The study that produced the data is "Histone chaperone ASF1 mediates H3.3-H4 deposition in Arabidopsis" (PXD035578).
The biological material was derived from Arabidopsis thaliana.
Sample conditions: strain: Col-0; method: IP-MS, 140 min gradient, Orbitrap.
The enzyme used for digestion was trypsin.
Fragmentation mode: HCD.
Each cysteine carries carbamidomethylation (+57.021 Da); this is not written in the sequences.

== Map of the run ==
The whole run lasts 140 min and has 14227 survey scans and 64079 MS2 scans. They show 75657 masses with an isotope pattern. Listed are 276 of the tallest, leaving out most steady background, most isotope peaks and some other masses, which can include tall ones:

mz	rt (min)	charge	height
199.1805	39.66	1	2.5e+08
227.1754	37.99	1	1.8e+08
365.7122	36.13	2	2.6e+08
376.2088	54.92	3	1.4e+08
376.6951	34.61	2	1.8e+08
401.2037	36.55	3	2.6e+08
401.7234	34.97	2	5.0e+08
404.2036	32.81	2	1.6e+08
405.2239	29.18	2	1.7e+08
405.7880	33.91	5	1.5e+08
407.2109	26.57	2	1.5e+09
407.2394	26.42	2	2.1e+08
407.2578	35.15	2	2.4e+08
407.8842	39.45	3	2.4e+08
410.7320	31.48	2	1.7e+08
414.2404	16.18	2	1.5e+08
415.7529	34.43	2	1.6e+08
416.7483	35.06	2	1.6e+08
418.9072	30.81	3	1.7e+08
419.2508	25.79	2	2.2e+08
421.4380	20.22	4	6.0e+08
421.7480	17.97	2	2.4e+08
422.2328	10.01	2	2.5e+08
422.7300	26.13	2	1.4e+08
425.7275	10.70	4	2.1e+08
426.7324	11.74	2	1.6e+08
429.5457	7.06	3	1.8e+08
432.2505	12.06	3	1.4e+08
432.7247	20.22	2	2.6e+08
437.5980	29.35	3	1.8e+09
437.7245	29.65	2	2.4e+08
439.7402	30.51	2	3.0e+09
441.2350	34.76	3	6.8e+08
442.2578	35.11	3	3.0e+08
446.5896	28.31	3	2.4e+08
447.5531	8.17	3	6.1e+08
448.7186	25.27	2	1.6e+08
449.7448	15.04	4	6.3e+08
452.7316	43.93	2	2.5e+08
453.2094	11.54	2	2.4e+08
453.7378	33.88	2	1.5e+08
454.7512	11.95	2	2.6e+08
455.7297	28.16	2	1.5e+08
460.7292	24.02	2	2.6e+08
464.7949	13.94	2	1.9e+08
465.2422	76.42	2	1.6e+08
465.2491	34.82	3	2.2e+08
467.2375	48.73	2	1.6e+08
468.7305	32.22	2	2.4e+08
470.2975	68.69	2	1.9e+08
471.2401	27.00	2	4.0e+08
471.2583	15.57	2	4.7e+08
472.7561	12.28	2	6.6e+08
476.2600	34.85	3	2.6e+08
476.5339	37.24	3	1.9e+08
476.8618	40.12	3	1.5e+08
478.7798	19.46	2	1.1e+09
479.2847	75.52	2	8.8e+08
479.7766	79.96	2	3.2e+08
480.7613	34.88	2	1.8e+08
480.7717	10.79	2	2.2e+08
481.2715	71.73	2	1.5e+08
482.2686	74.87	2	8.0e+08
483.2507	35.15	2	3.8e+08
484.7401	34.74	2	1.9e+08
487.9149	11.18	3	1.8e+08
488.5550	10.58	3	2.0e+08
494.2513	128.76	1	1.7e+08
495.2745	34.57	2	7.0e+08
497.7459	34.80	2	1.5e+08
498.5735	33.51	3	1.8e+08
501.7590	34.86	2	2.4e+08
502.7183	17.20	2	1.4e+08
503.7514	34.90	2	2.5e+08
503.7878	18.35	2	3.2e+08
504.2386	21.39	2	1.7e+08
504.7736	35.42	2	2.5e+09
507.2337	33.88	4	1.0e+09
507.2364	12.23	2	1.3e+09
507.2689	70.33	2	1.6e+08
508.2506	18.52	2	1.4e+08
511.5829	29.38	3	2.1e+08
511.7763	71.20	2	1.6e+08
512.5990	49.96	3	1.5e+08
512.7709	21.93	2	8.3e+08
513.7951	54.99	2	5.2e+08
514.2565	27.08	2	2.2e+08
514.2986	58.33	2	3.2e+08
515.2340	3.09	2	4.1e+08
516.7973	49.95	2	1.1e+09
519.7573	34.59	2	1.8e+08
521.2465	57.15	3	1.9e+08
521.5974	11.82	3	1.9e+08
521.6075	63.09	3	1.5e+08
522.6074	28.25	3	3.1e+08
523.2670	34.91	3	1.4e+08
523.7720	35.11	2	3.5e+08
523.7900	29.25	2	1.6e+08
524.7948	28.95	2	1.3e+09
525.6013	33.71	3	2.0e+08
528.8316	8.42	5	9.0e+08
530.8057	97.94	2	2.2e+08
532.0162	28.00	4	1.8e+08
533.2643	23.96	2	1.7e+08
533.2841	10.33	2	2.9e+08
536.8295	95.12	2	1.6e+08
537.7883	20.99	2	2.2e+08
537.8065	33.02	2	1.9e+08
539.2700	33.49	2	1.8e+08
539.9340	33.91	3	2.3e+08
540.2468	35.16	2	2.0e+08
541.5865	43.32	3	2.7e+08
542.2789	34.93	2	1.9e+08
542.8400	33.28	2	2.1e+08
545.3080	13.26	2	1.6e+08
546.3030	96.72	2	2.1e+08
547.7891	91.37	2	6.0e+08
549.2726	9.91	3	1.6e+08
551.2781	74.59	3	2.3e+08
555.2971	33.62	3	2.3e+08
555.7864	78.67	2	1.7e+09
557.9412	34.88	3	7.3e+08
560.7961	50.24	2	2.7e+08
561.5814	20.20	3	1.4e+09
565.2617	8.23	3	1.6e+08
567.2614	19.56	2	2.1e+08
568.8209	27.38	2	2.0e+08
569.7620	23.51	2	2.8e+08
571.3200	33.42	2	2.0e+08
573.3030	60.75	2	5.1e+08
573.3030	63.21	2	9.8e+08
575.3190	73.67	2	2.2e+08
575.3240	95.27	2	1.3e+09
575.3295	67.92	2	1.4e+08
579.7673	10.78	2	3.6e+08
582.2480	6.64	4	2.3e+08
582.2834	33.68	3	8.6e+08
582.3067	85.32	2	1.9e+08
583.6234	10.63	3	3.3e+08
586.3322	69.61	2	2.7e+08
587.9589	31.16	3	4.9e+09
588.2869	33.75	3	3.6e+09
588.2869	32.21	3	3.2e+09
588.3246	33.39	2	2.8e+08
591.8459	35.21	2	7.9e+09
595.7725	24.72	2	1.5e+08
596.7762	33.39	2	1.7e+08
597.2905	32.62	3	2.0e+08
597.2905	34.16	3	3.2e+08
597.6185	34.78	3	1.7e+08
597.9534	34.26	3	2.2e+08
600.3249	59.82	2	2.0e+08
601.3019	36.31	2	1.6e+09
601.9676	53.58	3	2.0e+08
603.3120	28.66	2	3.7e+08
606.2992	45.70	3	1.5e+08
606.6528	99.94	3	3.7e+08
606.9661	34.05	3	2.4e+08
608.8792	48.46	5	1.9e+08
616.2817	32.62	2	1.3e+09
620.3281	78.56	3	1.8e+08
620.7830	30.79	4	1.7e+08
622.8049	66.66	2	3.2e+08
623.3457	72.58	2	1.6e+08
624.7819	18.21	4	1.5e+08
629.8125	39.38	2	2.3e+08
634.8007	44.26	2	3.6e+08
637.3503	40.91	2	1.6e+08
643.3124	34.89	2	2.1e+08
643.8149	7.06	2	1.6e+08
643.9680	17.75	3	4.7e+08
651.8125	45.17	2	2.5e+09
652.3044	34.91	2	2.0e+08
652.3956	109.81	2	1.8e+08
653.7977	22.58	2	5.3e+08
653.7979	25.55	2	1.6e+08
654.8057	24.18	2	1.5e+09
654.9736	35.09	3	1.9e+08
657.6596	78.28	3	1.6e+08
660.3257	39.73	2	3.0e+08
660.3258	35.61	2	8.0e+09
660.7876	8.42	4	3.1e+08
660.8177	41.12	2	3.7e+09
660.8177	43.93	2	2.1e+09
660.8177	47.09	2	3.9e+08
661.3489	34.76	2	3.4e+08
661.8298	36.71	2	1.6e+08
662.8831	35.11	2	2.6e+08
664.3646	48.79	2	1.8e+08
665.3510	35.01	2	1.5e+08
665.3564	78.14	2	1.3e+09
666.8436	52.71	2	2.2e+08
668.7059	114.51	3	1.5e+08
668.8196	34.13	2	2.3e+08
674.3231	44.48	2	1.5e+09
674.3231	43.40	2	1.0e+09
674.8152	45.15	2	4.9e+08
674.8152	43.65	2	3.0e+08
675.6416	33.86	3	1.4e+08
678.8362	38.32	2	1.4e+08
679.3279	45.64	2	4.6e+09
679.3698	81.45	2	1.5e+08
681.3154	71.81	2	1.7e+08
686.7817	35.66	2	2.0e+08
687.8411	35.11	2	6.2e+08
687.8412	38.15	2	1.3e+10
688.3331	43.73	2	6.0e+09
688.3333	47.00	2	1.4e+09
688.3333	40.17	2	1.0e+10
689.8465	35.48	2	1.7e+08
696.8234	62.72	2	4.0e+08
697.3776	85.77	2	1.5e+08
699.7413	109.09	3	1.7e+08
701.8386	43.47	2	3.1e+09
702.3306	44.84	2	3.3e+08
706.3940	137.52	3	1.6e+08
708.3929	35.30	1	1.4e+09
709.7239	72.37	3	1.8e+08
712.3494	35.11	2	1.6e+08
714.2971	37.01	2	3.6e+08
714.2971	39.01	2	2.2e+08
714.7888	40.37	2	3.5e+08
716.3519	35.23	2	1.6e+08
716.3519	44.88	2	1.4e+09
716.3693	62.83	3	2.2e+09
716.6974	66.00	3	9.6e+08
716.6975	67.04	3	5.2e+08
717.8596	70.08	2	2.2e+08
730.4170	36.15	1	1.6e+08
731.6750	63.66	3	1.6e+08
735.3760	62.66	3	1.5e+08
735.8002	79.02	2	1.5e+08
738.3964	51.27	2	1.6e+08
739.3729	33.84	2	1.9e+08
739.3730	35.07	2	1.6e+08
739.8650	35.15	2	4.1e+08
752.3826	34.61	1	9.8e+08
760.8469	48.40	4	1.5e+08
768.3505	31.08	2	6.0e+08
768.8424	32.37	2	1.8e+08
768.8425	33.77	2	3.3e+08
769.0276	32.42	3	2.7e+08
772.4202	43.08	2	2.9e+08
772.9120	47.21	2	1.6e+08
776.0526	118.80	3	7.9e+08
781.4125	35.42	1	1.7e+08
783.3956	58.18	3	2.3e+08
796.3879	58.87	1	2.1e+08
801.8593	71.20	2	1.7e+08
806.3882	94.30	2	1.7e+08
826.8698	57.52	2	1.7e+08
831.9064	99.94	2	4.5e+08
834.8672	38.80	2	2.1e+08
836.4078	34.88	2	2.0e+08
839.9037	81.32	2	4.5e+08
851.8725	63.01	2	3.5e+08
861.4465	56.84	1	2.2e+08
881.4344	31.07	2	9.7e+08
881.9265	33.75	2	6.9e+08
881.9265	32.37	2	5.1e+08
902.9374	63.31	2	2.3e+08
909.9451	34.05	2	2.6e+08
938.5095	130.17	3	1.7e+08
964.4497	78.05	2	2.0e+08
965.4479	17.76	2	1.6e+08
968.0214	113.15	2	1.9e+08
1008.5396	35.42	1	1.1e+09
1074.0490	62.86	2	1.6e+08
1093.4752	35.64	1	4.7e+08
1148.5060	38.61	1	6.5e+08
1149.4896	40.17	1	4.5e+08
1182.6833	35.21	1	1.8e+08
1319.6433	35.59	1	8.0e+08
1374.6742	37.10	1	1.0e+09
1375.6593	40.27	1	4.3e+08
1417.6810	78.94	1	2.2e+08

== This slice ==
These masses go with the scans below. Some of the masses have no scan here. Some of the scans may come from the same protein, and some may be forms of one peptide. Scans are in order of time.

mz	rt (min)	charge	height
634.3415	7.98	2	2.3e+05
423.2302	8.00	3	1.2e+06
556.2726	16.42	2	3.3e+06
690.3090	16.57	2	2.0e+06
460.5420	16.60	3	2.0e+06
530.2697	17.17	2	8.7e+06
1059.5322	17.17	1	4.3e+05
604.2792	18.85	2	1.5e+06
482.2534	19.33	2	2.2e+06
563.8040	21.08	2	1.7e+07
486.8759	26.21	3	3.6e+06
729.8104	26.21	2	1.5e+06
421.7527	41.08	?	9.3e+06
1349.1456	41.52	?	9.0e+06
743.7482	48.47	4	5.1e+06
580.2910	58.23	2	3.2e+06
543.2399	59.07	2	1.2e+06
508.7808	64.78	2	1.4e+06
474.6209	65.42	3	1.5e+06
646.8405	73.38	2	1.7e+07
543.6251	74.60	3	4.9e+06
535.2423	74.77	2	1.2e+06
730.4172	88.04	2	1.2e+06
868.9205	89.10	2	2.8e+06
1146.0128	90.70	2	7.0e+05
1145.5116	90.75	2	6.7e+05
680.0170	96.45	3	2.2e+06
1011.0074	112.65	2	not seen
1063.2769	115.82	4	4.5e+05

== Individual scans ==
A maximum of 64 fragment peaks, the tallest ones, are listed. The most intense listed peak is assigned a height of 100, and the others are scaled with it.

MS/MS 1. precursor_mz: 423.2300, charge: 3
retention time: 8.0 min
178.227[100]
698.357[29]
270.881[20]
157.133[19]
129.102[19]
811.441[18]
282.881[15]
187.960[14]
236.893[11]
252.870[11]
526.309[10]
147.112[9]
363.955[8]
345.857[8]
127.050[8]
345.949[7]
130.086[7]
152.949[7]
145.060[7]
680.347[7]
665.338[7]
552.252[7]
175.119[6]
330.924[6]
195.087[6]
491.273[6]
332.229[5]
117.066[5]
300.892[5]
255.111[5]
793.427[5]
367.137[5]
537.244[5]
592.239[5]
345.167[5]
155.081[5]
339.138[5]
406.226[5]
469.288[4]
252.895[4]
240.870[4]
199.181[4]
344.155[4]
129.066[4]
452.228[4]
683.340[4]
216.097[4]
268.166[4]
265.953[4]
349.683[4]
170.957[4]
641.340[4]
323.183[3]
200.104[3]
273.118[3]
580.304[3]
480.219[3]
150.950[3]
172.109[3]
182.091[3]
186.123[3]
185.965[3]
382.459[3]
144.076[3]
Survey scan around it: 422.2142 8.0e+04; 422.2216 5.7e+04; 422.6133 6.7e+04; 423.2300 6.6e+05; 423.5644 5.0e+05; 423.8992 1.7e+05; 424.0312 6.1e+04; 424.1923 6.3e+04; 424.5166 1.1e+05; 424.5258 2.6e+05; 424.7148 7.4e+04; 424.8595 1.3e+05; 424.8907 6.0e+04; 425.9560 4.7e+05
Fragment assignments: 117.066 is a2 | 127.050 is b2-H2O | 129.102 is y1-H2O | 130.086 is y1-NH3 | 145.060 is b2 | 147.112 is y1 | 255.111 is b3-H2O | 273.118 is b3 | 323.183 is internal-HGK | 332.229 is y3 | 344.155 is b4 | 349.683 is y7²⁺ | 367.137 is internal-GDGH | 406.226 is y8²⁺ | 469.288 is y4 | 526.309 is y5 | 641.340 is y6 | 680.347 is y7-H2O | 698.357 is y7 | 793.427 is y8-H2O | 811.441 is y8
Top candidate: GSQAILGDGHGKK - very strong
Protein: Myrosinase-binding protein 1 (MBP1, O65187)

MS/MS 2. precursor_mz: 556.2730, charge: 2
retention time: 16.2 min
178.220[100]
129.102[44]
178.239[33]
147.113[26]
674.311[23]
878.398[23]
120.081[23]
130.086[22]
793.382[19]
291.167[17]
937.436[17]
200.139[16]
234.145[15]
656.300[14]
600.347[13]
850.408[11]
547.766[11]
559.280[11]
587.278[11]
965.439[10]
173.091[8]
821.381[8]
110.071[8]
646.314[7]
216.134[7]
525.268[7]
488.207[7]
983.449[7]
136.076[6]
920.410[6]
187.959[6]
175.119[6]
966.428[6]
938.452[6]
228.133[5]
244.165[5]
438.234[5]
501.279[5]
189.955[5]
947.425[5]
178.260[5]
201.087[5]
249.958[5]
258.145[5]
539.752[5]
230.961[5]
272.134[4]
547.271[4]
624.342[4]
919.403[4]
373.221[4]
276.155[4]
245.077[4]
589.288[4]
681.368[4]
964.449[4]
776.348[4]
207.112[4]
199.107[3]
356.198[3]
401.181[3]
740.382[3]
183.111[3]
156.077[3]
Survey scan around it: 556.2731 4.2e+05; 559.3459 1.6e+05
Fragment assignments: 120.081 is Imm-F | 129.102 is y1-H2O | 130.086 is y1-NH3 | 147.113 is y1 | 216.134 is y2-H2O | 234.145 is y2 | 272.134 is b2 | 291.167 is y3 | 401.181 is b3 | 438.234 is y4 | 488.207 is b4 | 525.268 is y5 | 547.271 is prec-H2O²⁺ | 547.766 is prec-NH3²⁺ | 559.280 is a5 | 587.278 is b5 | 624.342 is y6 | 646.314 is a6 | 656.300 is b6-H2O | 674.311 is b6 | 793.382 is a7 | 821.381 is b7 | 850.408 is a8 | 878.398 is b8 | 937.436 is y9-H2O | 947.425 is b9-H2O | 965.439 is b9
Top candidate: RDESVSFGSK - very strong
Protein: Protein CHROMATIN REMODELING 20 (ATRX, F4HW51)

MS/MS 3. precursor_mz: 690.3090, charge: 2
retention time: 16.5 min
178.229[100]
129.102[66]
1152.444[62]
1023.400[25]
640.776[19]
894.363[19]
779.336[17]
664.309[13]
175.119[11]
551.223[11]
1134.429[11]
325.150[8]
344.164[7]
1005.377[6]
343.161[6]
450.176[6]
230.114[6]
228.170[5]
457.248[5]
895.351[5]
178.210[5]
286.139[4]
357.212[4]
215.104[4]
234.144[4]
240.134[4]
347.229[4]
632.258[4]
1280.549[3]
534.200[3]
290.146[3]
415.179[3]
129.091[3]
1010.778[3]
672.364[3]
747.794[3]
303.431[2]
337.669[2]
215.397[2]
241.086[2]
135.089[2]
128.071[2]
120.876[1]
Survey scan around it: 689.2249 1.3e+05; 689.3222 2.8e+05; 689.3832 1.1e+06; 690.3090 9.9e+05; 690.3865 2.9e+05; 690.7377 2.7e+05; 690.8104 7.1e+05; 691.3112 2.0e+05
Fragment assignments: 175.119 is y1 | 228.170 is b2 | 290.146 is y2 | 357.212 is b3 | 450.176 is y3 | 534.200 is y4-NH3 | 551.223 is y4 | 632.258 is y10-NH3²⁺ | 640.776 is y10²⁺ | 664.309 is y5 | 779.336 is y6 | 894.363 is y7 | 1023.400 is y8 | 1134.429 is y9-H2O | 1152.444 is y9 | 1280.549 is y10
Top candidate: VKEEDDITCDR - very strong
Protein: Protein CHROMATIN REMODELING 20 (ATRX, F4HW51)

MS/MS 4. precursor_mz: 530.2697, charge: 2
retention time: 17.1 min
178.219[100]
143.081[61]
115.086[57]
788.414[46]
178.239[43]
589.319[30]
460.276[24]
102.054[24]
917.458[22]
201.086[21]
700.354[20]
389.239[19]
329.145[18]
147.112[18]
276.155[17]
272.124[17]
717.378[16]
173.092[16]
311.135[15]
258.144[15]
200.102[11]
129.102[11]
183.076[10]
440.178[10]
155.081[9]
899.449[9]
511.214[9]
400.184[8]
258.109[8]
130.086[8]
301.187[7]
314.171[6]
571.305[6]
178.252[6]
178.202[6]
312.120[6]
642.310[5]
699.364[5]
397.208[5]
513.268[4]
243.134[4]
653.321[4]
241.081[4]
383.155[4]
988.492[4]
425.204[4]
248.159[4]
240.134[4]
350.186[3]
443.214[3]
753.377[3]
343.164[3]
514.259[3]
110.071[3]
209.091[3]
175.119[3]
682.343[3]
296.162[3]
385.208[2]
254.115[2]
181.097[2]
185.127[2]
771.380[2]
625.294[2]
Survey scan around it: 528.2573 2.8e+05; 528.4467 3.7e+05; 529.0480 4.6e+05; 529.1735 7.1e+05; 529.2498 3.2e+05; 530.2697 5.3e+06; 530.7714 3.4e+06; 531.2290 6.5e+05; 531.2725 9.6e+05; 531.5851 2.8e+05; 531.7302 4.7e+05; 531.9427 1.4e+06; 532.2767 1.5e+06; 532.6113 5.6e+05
Fragment assignments: 102.054 is Imm-E | 115.086 is a2 | 129.102 is y1-H2O | 130.086 is y1-NH3 | 143.081 is b2 | 147.112 is y1 | 173.092 is internal-AE-CO | 183.076 is internal-AE-H2O | 185.127 is internal-AL | 200.102 is internal-AQ | 201.086 is internal-AE | 243.134 is internal-LE | 254.115 is b3-H2O | 258.109 is internal-QE | 258.144 is y2-H2O | 272.124 is b3 | 276.155 is y2 | 296.162 is internal-EAL-H2O | 311.135 is internal-EAQ-H2O | 314.171 is internal-EAL | 329.145 is internal-EAQ | 343.164 is b4 | 350.186 is y6-H2O²⁺ | 389.239 is y3 | 400.184 is internal-AEAQ | 443.214 is internal-EALE | 460.276 is y4 | 571.305 is y5-H2O | 589.319 is y5 | 699.364 is y6-H2O | 700.354 is y6-NH3 | 717.378 is y6 | 788.414 is y7 | 899.449 is y8-H2O | 917.458 is y8 | 988.492 is y9
Top candidate: AAEAQEALEK - very strong
Protein: Protein CHROMATIN REMODELING 20 (ATRX, F4HW51)

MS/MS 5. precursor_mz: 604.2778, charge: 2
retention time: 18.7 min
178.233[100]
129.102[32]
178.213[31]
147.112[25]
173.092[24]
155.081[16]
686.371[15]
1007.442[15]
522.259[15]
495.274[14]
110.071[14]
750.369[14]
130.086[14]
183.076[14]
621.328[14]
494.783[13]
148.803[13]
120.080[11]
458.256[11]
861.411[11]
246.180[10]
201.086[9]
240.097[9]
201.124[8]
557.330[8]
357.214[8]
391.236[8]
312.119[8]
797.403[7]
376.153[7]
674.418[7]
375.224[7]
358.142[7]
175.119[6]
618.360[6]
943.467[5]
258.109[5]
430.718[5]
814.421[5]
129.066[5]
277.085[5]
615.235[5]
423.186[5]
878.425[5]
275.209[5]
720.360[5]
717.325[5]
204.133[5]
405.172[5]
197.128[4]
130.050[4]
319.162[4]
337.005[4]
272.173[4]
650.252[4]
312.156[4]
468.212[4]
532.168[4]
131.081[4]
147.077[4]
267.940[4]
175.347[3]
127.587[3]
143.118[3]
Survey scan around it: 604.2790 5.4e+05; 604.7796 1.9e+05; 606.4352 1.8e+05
Fragment assignments: 129.102 is y1-H2O | 130.086 is y1-NH3 | 147.112 is y1 | 173.092 is a2 | 183.076 is b2-H2O | 201.086 is b2 | 246.180 is y2 | 312.119 is b3-H2O | 357.214 is y3-H2O | 358.142 is internal-EVM[Oxidation]-H2O | 375.224 is y3 | 376.153 is internal-EVM[Oxidation] | 430.718 is y7-H2O²⁺ | 522.259 is y4 | 557.330 is y5-CH4SO | 621.328 is y5 | 686.371 is y6-CH4SO | 750.369 is y6 | 861.411 is y7-NH3 | 878.425 is y7 | 943.467 is y8-CH4SO
Top candidate: EAEQEVM[Oxidation]EVK - very strong
Protein: Protein CHROMATIN REMODELING 20 (ATRX, F4HW51)

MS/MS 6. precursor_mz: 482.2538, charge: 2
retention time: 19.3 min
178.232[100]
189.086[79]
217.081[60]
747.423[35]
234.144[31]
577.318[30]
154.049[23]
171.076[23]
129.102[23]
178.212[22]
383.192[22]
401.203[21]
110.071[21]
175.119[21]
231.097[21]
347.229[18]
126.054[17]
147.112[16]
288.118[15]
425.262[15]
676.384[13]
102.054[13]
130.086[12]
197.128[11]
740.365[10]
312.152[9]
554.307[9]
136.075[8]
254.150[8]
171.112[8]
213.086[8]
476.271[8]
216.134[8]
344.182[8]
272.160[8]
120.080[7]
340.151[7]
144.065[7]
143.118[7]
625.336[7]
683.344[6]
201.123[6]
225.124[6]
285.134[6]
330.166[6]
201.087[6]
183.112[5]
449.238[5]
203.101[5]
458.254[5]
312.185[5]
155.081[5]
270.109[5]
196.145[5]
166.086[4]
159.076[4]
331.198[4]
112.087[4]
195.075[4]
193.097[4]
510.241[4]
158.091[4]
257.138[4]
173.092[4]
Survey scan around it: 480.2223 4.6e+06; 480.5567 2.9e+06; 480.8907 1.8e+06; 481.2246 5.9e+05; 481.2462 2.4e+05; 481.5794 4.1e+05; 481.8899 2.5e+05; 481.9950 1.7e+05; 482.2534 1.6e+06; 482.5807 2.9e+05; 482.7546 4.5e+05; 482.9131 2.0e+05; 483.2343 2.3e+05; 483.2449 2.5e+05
Fragment assignments: 102.054 is Imm-E | 129.102 is y1-H2O | 130.086 is y1-NH3 | 147.112 is y1 | 189.086 is a2 | 216.134 is y2-H2O | 217.081 is b2 | 234.144 is y2 | 254.150 is internal-AVT-H2O | 270.109 is b3-H2O | 272.160 is internal-AVT | 288.118 is b3 | 312.152 is internal-VTE-H2O | 330.166 is internal-VTE | 344.182 is internal-TEI | 347.229 is y3 | 401.203 is internal-EAVT | 476.271 is y4 | 577.318 is y5 | 676.384 is y6 | 747.423 is y7
Top candidate: SEAVTEISK - very strong
Protein: Protein CHROMATIN REMODELING 20 (ATRX, F4HW51)

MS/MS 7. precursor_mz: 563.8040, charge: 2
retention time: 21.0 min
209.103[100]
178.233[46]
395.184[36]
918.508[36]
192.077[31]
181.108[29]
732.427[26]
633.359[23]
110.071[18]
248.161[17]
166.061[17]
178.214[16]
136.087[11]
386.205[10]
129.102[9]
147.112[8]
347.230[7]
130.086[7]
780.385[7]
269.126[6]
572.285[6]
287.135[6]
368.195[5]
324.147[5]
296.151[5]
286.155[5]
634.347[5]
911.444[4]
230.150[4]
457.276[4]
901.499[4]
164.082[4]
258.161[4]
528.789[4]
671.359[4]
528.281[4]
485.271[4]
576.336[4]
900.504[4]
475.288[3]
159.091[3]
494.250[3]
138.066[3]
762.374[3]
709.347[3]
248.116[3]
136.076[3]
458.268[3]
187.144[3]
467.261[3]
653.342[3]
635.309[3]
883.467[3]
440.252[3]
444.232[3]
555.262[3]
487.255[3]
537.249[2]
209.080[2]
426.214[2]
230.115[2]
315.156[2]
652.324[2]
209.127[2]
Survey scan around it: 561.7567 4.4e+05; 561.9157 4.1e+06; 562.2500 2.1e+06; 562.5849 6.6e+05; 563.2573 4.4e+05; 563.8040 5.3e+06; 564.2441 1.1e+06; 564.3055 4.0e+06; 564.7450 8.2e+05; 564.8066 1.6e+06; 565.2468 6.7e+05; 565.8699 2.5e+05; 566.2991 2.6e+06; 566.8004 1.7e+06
Fragment assignments: 110.071 is Imm-H | 129.102 is y1-H2O | 130.086 is y1-NH3 | 147.112 is y1 | 159.091 is Imm-W | 181.108 is a2 | 209.103 is b2 | 230.115 is internal-TQ | 230.150 is y2-H2O | 248.161 is y2 | 258.161 is internal-WV-CO | 269.126 is internal-GTQ-H2O | 286.155 is internal-WV | 287.135 is internal-GTQ | 296.151 is internal-HW-CO | 324.147 is internal-HW | 347.230 is y3 | 386.205 is internal-VGTQ | 395.184 is b3 | 457.276 is y4-H2O | 458.268 is y4-NH3 | 475.288 is y4 | 494.250 is b4 | 528.281 is y9²⁺ | 576.336 is y5 | 633.359 is y6 | 652.324 is b6 | 732.427 is y7 | 762.374 is b7-H2O | 780.385 is b7 | 900.504 is y8-H2O | 918.508 is y8
Top candidate: AHWVGTQVTK - very strong
Protein: Protein CHROMATIN REMODELING 20 (ATRX, F4HW51)

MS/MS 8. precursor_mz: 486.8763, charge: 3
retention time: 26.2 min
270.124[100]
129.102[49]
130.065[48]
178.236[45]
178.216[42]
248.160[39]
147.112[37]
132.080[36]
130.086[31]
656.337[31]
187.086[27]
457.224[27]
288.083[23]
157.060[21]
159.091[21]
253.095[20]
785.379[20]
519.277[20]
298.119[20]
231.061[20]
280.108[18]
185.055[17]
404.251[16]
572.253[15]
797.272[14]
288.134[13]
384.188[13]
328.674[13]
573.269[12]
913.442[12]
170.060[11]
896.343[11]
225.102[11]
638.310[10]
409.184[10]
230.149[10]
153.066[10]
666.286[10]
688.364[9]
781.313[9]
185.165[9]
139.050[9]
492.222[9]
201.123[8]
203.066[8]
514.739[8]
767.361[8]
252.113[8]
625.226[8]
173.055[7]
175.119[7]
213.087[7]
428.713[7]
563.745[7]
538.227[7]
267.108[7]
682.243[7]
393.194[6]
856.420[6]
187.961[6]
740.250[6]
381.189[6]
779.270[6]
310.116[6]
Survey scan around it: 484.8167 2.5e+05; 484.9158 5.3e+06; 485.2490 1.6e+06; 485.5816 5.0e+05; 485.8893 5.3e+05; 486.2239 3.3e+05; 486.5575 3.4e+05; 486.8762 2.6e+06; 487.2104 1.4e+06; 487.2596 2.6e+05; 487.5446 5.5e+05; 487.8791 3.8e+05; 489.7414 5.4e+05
Fragment assignments: 129.102 is y1-H2O | 130.086 is y1-NH3 | 147.112 is y1 | 159.091 is Imm-W | 230.149 is y2-H2O | 248.160 is y2 | 288.083 is internal-DDG | 288.134 is a2 | 298.119 is b2-H2O | 310.116 is internal-HDG | 328.674 is y6²⁺ | 384.188 is y7-H2O²⁺ | 393.194 is y7²⁺ | 404.251 is y4 | 409.184 is internal-HDGV | 428.713 is y8²⁺ | 457.224 is y9²⁺ | 514.739 is y10²⁺ | 519.277 is y5 | 563.745 is y11-NH3²⁺ | 572.253 is y11²⁺ | 656.337 is y6 | 767.361 is y7-H2O | 785.379 is y7 | 856.420 is y8 | 913.442 is y9
Top candidate: EWDDGAEHDGVTK - very strong
Protein: Myrosinase-binding protein 1 (MBP1, O65187)

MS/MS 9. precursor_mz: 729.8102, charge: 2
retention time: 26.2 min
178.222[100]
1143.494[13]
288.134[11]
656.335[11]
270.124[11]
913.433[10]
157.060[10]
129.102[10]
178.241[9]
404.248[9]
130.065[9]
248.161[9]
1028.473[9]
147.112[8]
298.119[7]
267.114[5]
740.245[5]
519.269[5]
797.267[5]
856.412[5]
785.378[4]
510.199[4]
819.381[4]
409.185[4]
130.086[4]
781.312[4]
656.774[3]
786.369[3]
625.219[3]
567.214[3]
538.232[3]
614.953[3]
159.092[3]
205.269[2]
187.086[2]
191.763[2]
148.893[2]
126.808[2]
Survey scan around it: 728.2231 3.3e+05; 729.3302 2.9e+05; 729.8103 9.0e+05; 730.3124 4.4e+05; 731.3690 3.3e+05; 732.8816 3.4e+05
The same neutral mass as scan 8, at another charge and at about the same time. Recurring here: scan 8's y1, y2, y4, y5, y6, y7, y8 and y9.
Fragment assignments: 129.102 is y1-H2O | 130.086 is y1-NH3 | 147.112 is y1 | 159.092 is Imm-W | 248.161 is y2 | 288.134 is a2 | 298.119 is b2-H2O | 404.248 is y4 | 409.185 is internal-HDGV | 519.269 is y5 | 656.335 is y6 | 656.774 is y12-NH3²⁺ | 785.378 is y7 | 856.412 is y8 | 913.433 is y9 | 1028.473 is y10 | 1143.494 is y11
Top candidate: EWDDGAEHDGVTK - very strong
Protein: Myrosinase-binding protein 1 (MBP1, O65187)

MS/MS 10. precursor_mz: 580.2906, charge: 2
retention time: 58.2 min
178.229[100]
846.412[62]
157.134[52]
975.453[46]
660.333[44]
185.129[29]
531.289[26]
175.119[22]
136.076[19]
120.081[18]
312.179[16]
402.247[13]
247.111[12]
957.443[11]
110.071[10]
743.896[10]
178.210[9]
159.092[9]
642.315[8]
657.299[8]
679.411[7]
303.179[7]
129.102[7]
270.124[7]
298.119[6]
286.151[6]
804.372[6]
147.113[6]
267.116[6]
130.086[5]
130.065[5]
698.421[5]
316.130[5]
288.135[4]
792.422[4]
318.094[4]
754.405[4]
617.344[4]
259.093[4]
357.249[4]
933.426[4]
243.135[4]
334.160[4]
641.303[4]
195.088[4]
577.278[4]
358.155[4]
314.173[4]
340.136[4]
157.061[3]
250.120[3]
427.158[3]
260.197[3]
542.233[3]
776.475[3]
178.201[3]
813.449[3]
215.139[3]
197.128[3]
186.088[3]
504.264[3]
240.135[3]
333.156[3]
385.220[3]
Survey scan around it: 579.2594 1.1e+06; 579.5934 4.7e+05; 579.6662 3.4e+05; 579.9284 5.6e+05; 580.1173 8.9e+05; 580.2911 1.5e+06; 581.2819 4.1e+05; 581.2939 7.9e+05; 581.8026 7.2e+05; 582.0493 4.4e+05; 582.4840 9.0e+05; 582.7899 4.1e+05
Fragment assignments: 157.134 is a2 | 159.092 is Imm-W | 175.119 is y1 | 185.129 is b2 | 215.139 is internal-LE-CO | 243.135 is internal-LE | 259.093 is internal-EE | 286.151 is y2-NH3 | 288.135 is internal-EW-CO | 298.119 is internal-EW-H2O | 303.179 is y2 | 314.173 is b3 | 316.130 is internal-EW | 385.220 is y3-NH3 | 402.247 is y3 | 531.289 is y4 | 660.333 is y5 | 846.412 is y6 | 957.443 is y7-H2O | 975.453 is y7
Top candidate: ALEWEEVQR - very strong
Protein: Protein CHROMATIN REMODELING 20 (ATRX, F4HW51)
Another precursor seems to contribute: HGYIGEFEYVDDHR/3 at m/z 579.59, with 195.088 is b2 | 312.179 is y2 | 542.233 is y4 | 641.303 is y5 | 657.299 is b6 | 804.372 is b7

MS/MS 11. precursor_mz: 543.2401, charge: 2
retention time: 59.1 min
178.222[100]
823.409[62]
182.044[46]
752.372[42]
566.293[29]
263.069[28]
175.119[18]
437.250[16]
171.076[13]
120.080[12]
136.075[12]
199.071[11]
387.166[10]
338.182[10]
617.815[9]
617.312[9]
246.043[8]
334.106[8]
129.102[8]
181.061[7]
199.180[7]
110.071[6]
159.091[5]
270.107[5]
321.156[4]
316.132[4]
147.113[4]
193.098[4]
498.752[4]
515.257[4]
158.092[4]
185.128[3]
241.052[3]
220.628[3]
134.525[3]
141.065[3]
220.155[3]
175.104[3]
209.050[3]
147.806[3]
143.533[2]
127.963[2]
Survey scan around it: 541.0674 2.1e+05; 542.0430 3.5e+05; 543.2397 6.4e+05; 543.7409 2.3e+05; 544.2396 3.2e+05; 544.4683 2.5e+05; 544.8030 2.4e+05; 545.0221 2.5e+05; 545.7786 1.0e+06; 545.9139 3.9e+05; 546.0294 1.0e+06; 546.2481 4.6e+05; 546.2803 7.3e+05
Fragment assignments: 136.075 is Imm-Y | 158.092 is y1-NH3 | 159.091 is Imm-W | 175.119 is y1 | 199.071 is b2-CH4SO | 263.069 is b2 | 270.107 is b3-CH4SO | 321.156 is y2-NH3 | 334.106 is b3 | 338.182 is y2 | 387.166 is internal-AWE | 437.250 is y3 | 566.293 is y4 | 752.372 is y5 | 823.409 is y6
Top candidate: DM[Oxidation]AWEVYR - very strong
Protein: Protein CHROMATIN REMODELING 20 (ATRX, F4HW51)

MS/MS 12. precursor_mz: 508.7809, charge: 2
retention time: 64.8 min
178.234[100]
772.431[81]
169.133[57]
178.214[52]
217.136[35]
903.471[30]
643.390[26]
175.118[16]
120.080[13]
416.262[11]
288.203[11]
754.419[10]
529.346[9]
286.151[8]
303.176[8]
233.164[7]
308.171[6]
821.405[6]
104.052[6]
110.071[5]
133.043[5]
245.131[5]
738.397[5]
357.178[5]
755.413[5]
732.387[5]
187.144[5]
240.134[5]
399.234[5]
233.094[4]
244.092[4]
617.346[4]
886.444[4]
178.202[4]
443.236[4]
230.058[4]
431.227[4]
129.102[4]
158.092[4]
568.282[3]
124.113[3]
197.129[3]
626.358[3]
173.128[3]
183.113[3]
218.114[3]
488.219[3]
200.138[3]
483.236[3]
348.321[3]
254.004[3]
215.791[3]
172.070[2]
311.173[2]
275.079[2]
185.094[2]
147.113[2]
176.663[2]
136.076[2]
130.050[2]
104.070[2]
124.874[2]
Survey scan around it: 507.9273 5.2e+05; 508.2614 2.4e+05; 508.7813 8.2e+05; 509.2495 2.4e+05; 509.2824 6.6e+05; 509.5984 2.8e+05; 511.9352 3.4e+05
Fragment assignments: 104.052 is Imm-M | 158.092 is y1-NH3 | 175.118 is y1 | 217.136 is a2 | 244.092 is internal-EN | 245.131 is b2 | 286.151 is y2-NH3 | 303.176 is y2 | 357.178 is internal-ENL | 399.234 is y3-NH3 | 416.262 is y3 | 443.236 is y7-H2O²⁺ | 488.219 is b4 | 529.346 is y4 | 626.358 is y5-NH3 | 643.390 is y5 | 754.419 is y6-H2O | 772.431 is y6 | 886.444 is y7-NH3 | 903.471 is y7
Top candidate: LMENLLQR - very strong
Protein: Protein CHROMATIN REMODELING 20 (ATRX, F4HW51)

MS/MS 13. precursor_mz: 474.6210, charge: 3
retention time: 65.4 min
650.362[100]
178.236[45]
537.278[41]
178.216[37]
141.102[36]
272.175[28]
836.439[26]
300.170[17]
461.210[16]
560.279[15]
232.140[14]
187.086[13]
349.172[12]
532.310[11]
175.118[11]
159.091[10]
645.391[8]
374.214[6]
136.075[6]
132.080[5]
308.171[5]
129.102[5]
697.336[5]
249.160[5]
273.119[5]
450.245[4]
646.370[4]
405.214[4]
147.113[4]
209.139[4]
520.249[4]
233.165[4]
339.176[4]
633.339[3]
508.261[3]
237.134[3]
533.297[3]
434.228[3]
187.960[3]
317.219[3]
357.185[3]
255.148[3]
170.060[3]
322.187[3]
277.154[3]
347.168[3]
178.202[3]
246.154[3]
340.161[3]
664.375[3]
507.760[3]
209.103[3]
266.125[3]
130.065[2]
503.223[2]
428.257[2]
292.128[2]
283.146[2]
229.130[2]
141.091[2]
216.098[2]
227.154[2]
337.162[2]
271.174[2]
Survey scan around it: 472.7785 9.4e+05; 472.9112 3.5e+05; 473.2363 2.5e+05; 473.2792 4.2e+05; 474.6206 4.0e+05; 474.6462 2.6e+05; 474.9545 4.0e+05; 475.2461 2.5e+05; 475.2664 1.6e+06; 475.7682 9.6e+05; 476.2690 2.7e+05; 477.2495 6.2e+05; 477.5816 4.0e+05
Fragment assignments: 129.102 is y1-H2O | 147.113 is y1 | 317.219 is y3 | 322.187 is b3 | 450.245 is b4 | 532.310 is y5 | 645.391 is y6 | 646.370 is b6-H2O | 664.375 is b6
Top candidate: IAHQLTLISQGLK - strong
Protein: Protein CHROMATIN REMODELING 20 (ATRX, F4HW51)

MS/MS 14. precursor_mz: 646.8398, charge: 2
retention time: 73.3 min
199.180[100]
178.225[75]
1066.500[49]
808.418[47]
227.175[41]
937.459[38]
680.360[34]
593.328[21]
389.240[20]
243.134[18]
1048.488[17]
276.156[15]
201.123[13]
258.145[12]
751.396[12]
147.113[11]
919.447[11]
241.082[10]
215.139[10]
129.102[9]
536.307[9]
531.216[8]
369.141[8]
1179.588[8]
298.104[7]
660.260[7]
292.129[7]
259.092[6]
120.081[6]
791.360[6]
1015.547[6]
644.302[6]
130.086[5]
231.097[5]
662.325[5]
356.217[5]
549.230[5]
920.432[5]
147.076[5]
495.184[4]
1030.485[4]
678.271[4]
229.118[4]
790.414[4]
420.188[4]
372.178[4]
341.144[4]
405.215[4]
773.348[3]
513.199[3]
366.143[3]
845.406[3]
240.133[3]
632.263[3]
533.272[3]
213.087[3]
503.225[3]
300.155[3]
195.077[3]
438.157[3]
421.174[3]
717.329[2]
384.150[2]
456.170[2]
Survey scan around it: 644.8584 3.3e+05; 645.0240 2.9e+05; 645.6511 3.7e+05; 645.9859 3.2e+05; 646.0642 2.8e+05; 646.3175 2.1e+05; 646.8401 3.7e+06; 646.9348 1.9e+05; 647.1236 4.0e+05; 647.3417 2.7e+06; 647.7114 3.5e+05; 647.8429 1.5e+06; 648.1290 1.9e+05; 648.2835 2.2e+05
Fragment assignments: 120.081 is Imm-F | 129.102 is y1-H2O | 130.086 is y1-NH3 | 147.113 is y1 | 199.180 is a2 | 215.139 is internal-LE-CO | 227.175 is b2 | 231.097 is internal-EE-CO | 241.082 is internal-EE-H2O | 243.134 is internal-LE | 258.145 is y2-H2O | 259.092 is internal-EE | 276.156 is y2 | 292.129 is internal-SGF | 356.217 is b3 | 372.178 is internal-LEE | 389.240 is y3 | 405.215 is internal-SGFL | 536.307 is y4 | 593.328 is y5 | 680.360 is y6 | 751.396 is y7 | 790.414 is y8-H2O | 808.418 is y8 | 919.447 is y9-H2O | 920.432 is y9-NH3 | 937.459 is y9 | 1048.488 is y10-H2O | 1066.500 is y10 | 1179.588 is y11
Top candidate: LLEEGASGFLEK - very strong
Protein: Protein CHROMATIN REMODELING 20 (ATRX, F4HW51)

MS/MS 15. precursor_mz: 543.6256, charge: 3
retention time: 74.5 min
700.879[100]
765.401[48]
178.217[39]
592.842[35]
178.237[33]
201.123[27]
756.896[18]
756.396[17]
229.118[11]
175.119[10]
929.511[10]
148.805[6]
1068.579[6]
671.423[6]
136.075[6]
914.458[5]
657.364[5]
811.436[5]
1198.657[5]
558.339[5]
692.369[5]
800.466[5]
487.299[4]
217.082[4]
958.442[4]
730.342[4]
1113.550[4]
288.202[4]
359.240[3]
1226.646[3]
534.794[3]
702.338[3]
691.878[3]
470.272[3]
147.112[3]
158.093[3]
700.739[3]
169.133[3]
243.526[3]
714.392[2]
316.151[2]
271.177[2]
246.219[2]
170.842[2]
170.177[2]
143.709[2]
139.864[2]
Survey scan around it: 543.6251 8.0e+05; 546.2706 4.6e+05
Fragment assignments: 158.093 is y1-NH3 | 175.119 is y1 | 201.123 is a2 | 217.082 is internal-ES | 229.118 is b2 | 271.177 is y2-NH3 | 288.202 is y2 | 316.151 is b3 | 359.240 is y3 | 470.272 is y4-NH3 | 487.299 is y4 | 534.794 is y9-NH3²⁺ | 558.339 is y5 | 592.842 is y10²⁺ | 657.364 is y11²⁺ | 671.423 is y6 | 691.878 is y12-H2O²⁺ | 692.369 is y12-NH3²⁺ | 700.879 is y12²⁺ | 756.396 is y13-H2O²⁺ | 756.896 is y13-NH3²⁺ | 765.401 is y13²⁺ | 800.466 is y7 | 929.511 is y8 | 958.442 is b8 | 1068.579 is y9-NH3
Top candidate: VESEVREELAQALR - very strong
Protein: Protein CHROMATIN REMODELING 20 (ATRX, F4HW51)

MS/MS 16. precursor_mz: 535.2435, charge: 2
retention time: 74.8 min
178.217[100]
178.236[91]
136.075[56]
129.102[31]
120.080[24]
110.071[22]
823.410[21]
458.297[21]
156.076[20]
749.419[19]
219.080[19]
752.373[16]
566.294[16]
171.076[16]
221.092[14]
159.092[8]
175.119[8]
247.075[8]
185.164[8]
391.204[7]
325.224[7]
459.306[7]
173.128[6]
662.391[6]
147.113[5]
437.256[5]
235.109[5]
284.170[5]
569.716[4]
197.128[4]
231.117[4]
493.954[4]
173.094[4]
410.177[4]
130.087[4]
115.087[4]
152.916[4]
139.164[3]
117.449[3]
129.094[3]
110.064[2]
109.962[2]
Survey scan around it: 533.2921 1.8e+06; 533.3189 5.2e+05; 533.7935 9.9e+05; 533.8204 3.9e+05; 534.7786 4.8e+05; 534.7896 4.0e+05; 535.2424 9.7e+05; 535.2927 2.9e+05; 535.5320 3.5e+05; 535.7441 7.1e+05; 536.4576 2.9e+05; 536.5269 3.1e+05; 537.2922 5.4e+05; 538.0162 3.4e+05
Against scan 11, the neutral mass is about 15.99 Da lighter. Recurring here: that scan's y1, y4, y5 and y6. Shifted by that mass: scan 11's b2 to 247.075.
Fragment assignments: 136.075 is Imm-Y | 159.092 is Imm-W | 175.119 is y1 | 219.080 is a2 | 247.075 is b2 | 566.294 is y4 | 752.373 is y5 | 823.410 is y6
Top candidate: DMAWEVYR - very strong
Protein: Protein CHROMATIN REMODELING 20 (ATRX, F4HW51)

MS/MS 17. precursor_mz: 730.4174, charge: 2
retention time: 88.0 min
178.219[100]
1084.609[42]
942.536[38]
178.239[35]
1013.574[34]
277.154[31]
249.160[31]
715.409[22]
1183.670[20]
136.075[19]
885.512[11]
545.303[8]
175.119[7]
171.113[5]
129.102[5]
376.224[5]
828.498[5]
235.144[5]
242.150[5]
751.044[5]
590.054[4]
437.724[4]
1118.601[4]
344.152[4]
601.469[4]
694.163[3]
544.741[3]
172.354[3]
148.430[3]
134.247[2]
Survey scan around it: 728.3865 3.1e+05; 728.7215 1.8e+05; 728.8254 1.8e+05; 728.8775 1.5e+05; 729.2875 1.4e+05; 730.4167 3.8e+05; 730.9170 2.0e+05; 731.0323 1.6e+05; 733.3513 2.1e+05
Fragment assignments: 136.075 is Imm-Y | 171.113 is internal-VA | 175.119 is y1 | 242.150 is internal-QI | 249.160 is a2 | 277.154 is b2 | 376.224 is b3 | 545.303 is y4 | 715.409 is y6 | 828.498 is y7 | 885.512 is y8 | 942.536 is y9 | 1013.574 is y10 | 1084.609 is y11 | 1183.670 is y12
Top candidate: IYVAAGGLGIEQIR - very strong
Protein: Myrosinase-binding protein 1 (MBP1, O65187)

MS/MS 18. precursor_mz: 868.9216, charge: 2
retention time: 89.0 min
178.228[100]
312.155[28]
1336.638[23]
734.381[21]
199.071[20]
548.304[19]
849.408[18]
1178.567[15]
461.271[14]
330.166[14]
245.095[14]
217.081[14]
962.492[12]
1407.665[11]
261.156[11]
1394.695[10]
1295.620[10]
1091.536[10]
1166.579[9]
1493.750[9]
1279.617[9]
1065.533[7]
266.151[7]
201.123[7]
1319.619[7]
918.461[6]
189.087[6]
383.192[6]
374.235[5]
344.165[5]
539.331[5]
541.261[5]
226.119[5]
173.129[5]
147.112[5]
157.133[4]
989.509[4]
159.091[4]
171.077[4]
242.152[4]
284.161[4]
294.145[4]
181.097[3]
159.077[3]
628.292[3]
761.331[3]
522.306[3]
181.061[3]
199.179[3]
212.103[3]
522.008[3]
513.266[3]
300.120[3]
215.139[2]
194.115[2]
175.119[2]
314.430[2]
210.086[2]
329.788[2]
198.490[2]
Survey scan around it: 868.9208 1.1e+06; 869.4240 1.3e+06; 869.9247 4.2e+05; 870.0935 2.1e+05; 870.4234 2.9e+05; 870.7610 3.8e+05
Fragment assignments: 147.112 is y1 | 159.077 is internal-GT | 159.091 is Imm-W | 173.129 is internal-SL-CO | 189.087 is a2 | 199.071 is b2-H2O | 201.123 is internal-SL | 217.081 is b2 | 261.156 is y2 | 312.155 is b3-H2O | 330.166 is b3 | 374.235 is y3 | 383.192 is b4-H2O | 461.271 is y4 | 541.261 is b6-H2O | 548.304 is y5 | 628.292 is b7-H2O | 734.381 is y6 | 849.408 is y7 | 962.492 is y8 | 1091.536 is y9 | 1178.567 is y10 | 1279.617 is y11 | 1319.619 is y12-NH3 | 1336.638 is y12 | 1407.665 is y13
Top candidate: ESLAGTSELDWSSLNK - very strong
Protein: Protein CHROMATIN REMODELING 20 (ATRX, F4HW51)

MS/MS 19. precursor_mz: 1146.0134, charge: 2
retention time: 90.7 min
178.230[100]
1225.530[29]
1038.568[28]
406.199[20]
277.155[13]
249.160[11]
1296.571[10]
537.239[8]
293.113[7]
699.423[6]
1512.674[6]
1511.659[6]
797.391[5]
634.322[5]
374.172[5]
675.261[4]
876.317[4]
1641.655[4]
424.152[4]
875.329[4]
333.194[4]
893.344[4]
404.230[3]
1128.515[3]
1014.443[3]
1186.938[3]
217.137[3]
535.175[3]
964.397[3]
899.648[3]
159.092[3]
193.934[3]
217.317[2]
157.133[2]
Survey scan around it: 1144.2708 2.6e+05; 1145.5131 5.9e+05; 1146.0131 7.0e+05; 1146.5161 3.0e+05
Fragment assignments: 159.092 is Imm-W | 249.160 is a2 | 277.155 is b2 | 333.194 is y2 | 374.172 is internal-EMI | 404.230 is y3 | 406.199 is b3 | 424.152 is internal-YEM | 537.239 is b4 | 634.322 is y5 | 797.391 is y6 | 1014.443 is y8 | 1225.530 is y10 | 1296.571 is y11 | 1511.659 is y13 | 1512.674 is y13 M+1
Top candidate: LYEMIESQAPNGCYTEAWK picked at isotope +1 - very strong
Protein: Protein CHROMATIN REMODELING 20 (ATRX, F4HW51)

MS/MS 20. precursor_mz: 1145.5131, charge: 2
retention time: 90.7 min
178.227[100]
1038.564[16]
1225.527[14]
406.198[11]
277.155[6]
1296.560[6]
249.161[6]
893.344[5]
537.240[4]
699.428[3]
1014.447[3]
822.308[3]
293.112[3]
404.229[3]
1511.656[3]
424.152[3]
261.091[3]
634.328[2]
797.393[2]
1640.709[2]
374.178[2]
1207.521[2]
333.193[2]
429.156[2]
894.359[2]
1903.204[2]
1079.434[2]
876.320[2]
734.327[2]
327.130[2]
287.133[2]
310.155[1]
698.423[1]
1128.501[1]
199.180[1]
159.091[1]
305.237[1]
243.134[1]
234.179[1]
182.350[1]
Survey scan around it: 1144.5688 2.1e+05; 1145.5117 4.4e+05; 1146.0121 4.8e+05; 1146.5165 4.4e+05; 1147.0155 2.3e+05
Fragment assignments: 159.091 is Imm-W | 249.161 is a2 | 277.155 is b2 | 287.133 is internal-SQA | 333.193 is y2 | 374.178 is internal-EMI | 404.229 is y3 | 406.198 is b3 | 424.152 is internal-YEM | 429.156 is internal-PNGC | 537.240 is b4 | 634.328 is y5 | 797.393 is y6 | 1014.447 is y8 | 1207.521 is y10-H2O | 1225.527 is y10 | 1296.560 is y11 | 1511.656 is y13 | 1640.709 is y14
Top candidate: LYEMIESQAPNGCYTEAWK - very strong
Protein: Protein CHROMATIN REMODELING 20 (ATRX, F4HW51)

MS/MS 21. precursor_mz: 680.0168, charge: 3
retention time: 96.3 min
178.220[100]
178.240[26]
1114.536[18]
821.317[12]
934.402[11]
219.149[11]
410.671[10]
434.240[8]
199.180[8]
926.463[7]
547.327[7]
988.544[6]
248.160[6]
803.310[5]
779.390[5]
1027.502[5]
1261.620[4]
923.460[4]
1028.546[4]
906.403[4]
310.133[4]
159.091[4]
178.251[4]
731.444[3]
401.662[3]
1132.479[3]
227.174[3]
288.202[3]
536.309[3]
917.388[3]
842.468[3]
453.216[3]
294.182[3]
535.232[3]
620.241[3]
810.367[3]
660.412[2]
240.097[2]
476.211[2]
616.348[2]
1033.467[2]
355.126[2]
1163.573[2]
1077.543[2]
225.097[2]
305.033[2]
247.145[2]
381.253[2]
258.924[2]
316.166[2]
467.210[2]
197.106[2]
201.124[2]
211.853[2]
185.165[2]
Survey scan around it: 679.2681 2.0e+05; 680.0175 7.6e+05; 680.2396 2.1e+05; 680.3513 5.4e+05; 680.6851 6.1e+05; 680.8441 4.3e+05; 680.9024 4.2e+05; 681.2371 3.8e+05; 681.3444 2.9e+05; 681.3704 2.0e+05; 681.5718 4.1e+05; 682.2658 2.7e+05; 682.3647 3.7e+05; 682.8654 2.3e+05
Fragment assignments: 159.091 is Imm-W | 225.097 is b2-H2O | 248.160 is y2 | 310.133 is b6-H2O²⁺ | 355.126 is b3-NH3 | 410.671 is b8-H2O²⁺ | 434.240 is y3 | 467.210 is b9-H2O²⁺ | 476.211 is b9²⁺ | 547.327 is y4 | 620.241 is b6-NH3 | 660.412 is y5 | 731.444 is y6 | 821.317 is b8-NH3 | 842.468 is y7-NH3 | 934.402 is b9-NH3 | 988.544 is y8 | 1033.467 is b10-NH3
Top candidate: QNEAGHSNLVEQAILWTK - strong
Protein: Protein CHROMATIN REMODELING 20 (ATRX, F4HW51)

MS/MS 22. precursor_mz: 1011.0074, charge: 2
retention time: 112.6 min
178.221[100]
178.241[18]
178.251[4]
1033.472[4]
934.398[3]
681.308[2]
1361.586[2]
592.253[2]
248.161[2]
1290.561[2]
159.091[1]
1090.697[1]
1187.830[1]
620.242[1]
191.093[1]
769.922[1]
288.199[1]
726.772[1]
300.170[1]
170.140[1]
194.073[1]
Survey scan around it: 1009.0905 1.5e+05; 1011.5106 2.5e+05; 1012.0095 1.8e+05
Fragment assignments: 159.091 is Imm-W | 248.161 is y2 | 620.242 is b6 | 681.308 is b13²⁺ | 769.922 is y13²⁺ | 934.398 is b9 | 1033.472 is b10 | 1290.561 is b12
Top candidate: [Gln->pyro-Glu]-QNEAGHSNLVEQAILWTK - strong
Protein: Protein CHROMATIN REMODELING 20 (ATRX, F4HW51)

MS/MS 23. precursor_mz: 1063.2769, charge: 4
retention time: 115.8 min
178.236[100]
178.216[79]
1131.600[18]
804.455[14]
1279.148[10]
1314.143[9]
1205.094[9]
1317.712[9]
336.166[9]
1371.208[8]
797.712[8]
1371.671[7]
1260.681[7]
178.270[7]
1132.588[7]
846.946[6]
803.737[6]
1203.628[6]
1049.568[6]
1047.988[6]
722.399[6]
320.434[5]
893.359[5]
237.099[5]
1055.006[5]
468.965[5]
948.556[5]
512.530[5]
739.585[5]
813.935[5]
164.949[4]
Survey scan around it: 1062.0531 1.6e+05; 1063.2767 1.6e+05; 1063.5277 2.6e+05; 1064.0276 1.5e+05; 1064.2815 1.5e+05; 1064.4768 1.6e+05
Fragment assignments: -
Top candidate: unidentified

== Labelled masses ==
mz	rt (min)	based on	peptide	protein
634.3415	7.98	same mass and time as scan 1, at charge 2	GSQAILGDGHGKK	MBP1
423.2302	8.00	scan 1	GSQAILGDGHGKK	MBP1
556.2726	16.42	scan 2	RDESVSFGSK	ATRX
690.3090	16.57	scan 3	VKEEDDITCDR	ATRX
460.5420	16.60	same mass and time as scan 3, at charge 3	VKEEDDITCDR	ATRX
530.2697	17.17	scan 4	AAEAQEALEK	ATRX
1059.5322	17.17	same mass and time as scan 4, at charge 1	AAEAQEALEK	ATRX
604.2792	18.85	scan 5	EAEQEVM[Oxidation]EVK	ATRX
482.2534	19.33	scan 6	SEAVTEISK	ATRX
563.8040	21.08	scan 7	AHWVGTQVTK	ATRX
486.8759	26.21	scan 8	EWDDGAEHDGVTK	MBP1
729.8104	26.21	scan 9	EWDDGAEHDGVTK	MBP1
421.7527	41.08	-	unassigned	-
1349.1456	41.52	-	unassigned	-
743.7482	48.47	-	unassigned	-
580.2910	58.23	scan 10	ALEWEEVQR	ATRX
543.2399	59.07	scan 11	DM[Oxidation]AWEVYR	ATRX
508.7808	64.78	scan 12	LMENLLQR	ATRX
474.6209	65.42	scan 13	IAHQLTLISQGLK	ATRX
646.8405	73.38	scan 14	LLEEGASGFLEK	ATRX
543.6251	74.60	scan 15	VESEVREELAQALR	ATRX
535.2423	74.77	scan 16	DMAWEVYR	ATRX
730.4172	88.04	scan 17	IYVAAGGLGIEQIR	MBP1
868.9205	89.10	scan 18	ESLAGTSELDWSSLNK	ATRX
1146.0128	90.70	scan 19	LYEMIESQAPNGCYTEAWK picked at isotope +1	ATRX
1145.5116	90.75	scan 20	LYEMIESQAPNGCYTEAWK	ATRX
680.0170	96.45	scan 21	QNEAGHSNLVEQAILWTK	ATRX
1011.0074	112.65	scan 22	[Gln->pyro-Glu]-QNEAGHSNLVEQAILWTK	ATRX
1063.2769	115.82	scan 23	unassigned	-

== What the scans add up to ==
- Scans 1, 8, 9 and 17: 3 peptides of Myrosinase-binding protein 1 (MBP1, O65187). These scans cover residues 19-45 and 354-366 of its 462 residues.
- Scans 2, 3, 4, 5, 6, 7, 10, 11, 12, 13, 14, 15, 16, 18, 19, 20, 21 and 22: 15 peptides of Protein CHROMATIN REMODELING 20 (ATRX, F4HW51). These scans cover residues 38-47, 127-136, 142-155, 202-220, 223-232, 258-269, 278-293, 299-308, 373-383, 1304-1330, 1342-1349, 1379-1386, 1388-1396 and 1436-1448 of its 1479 residues.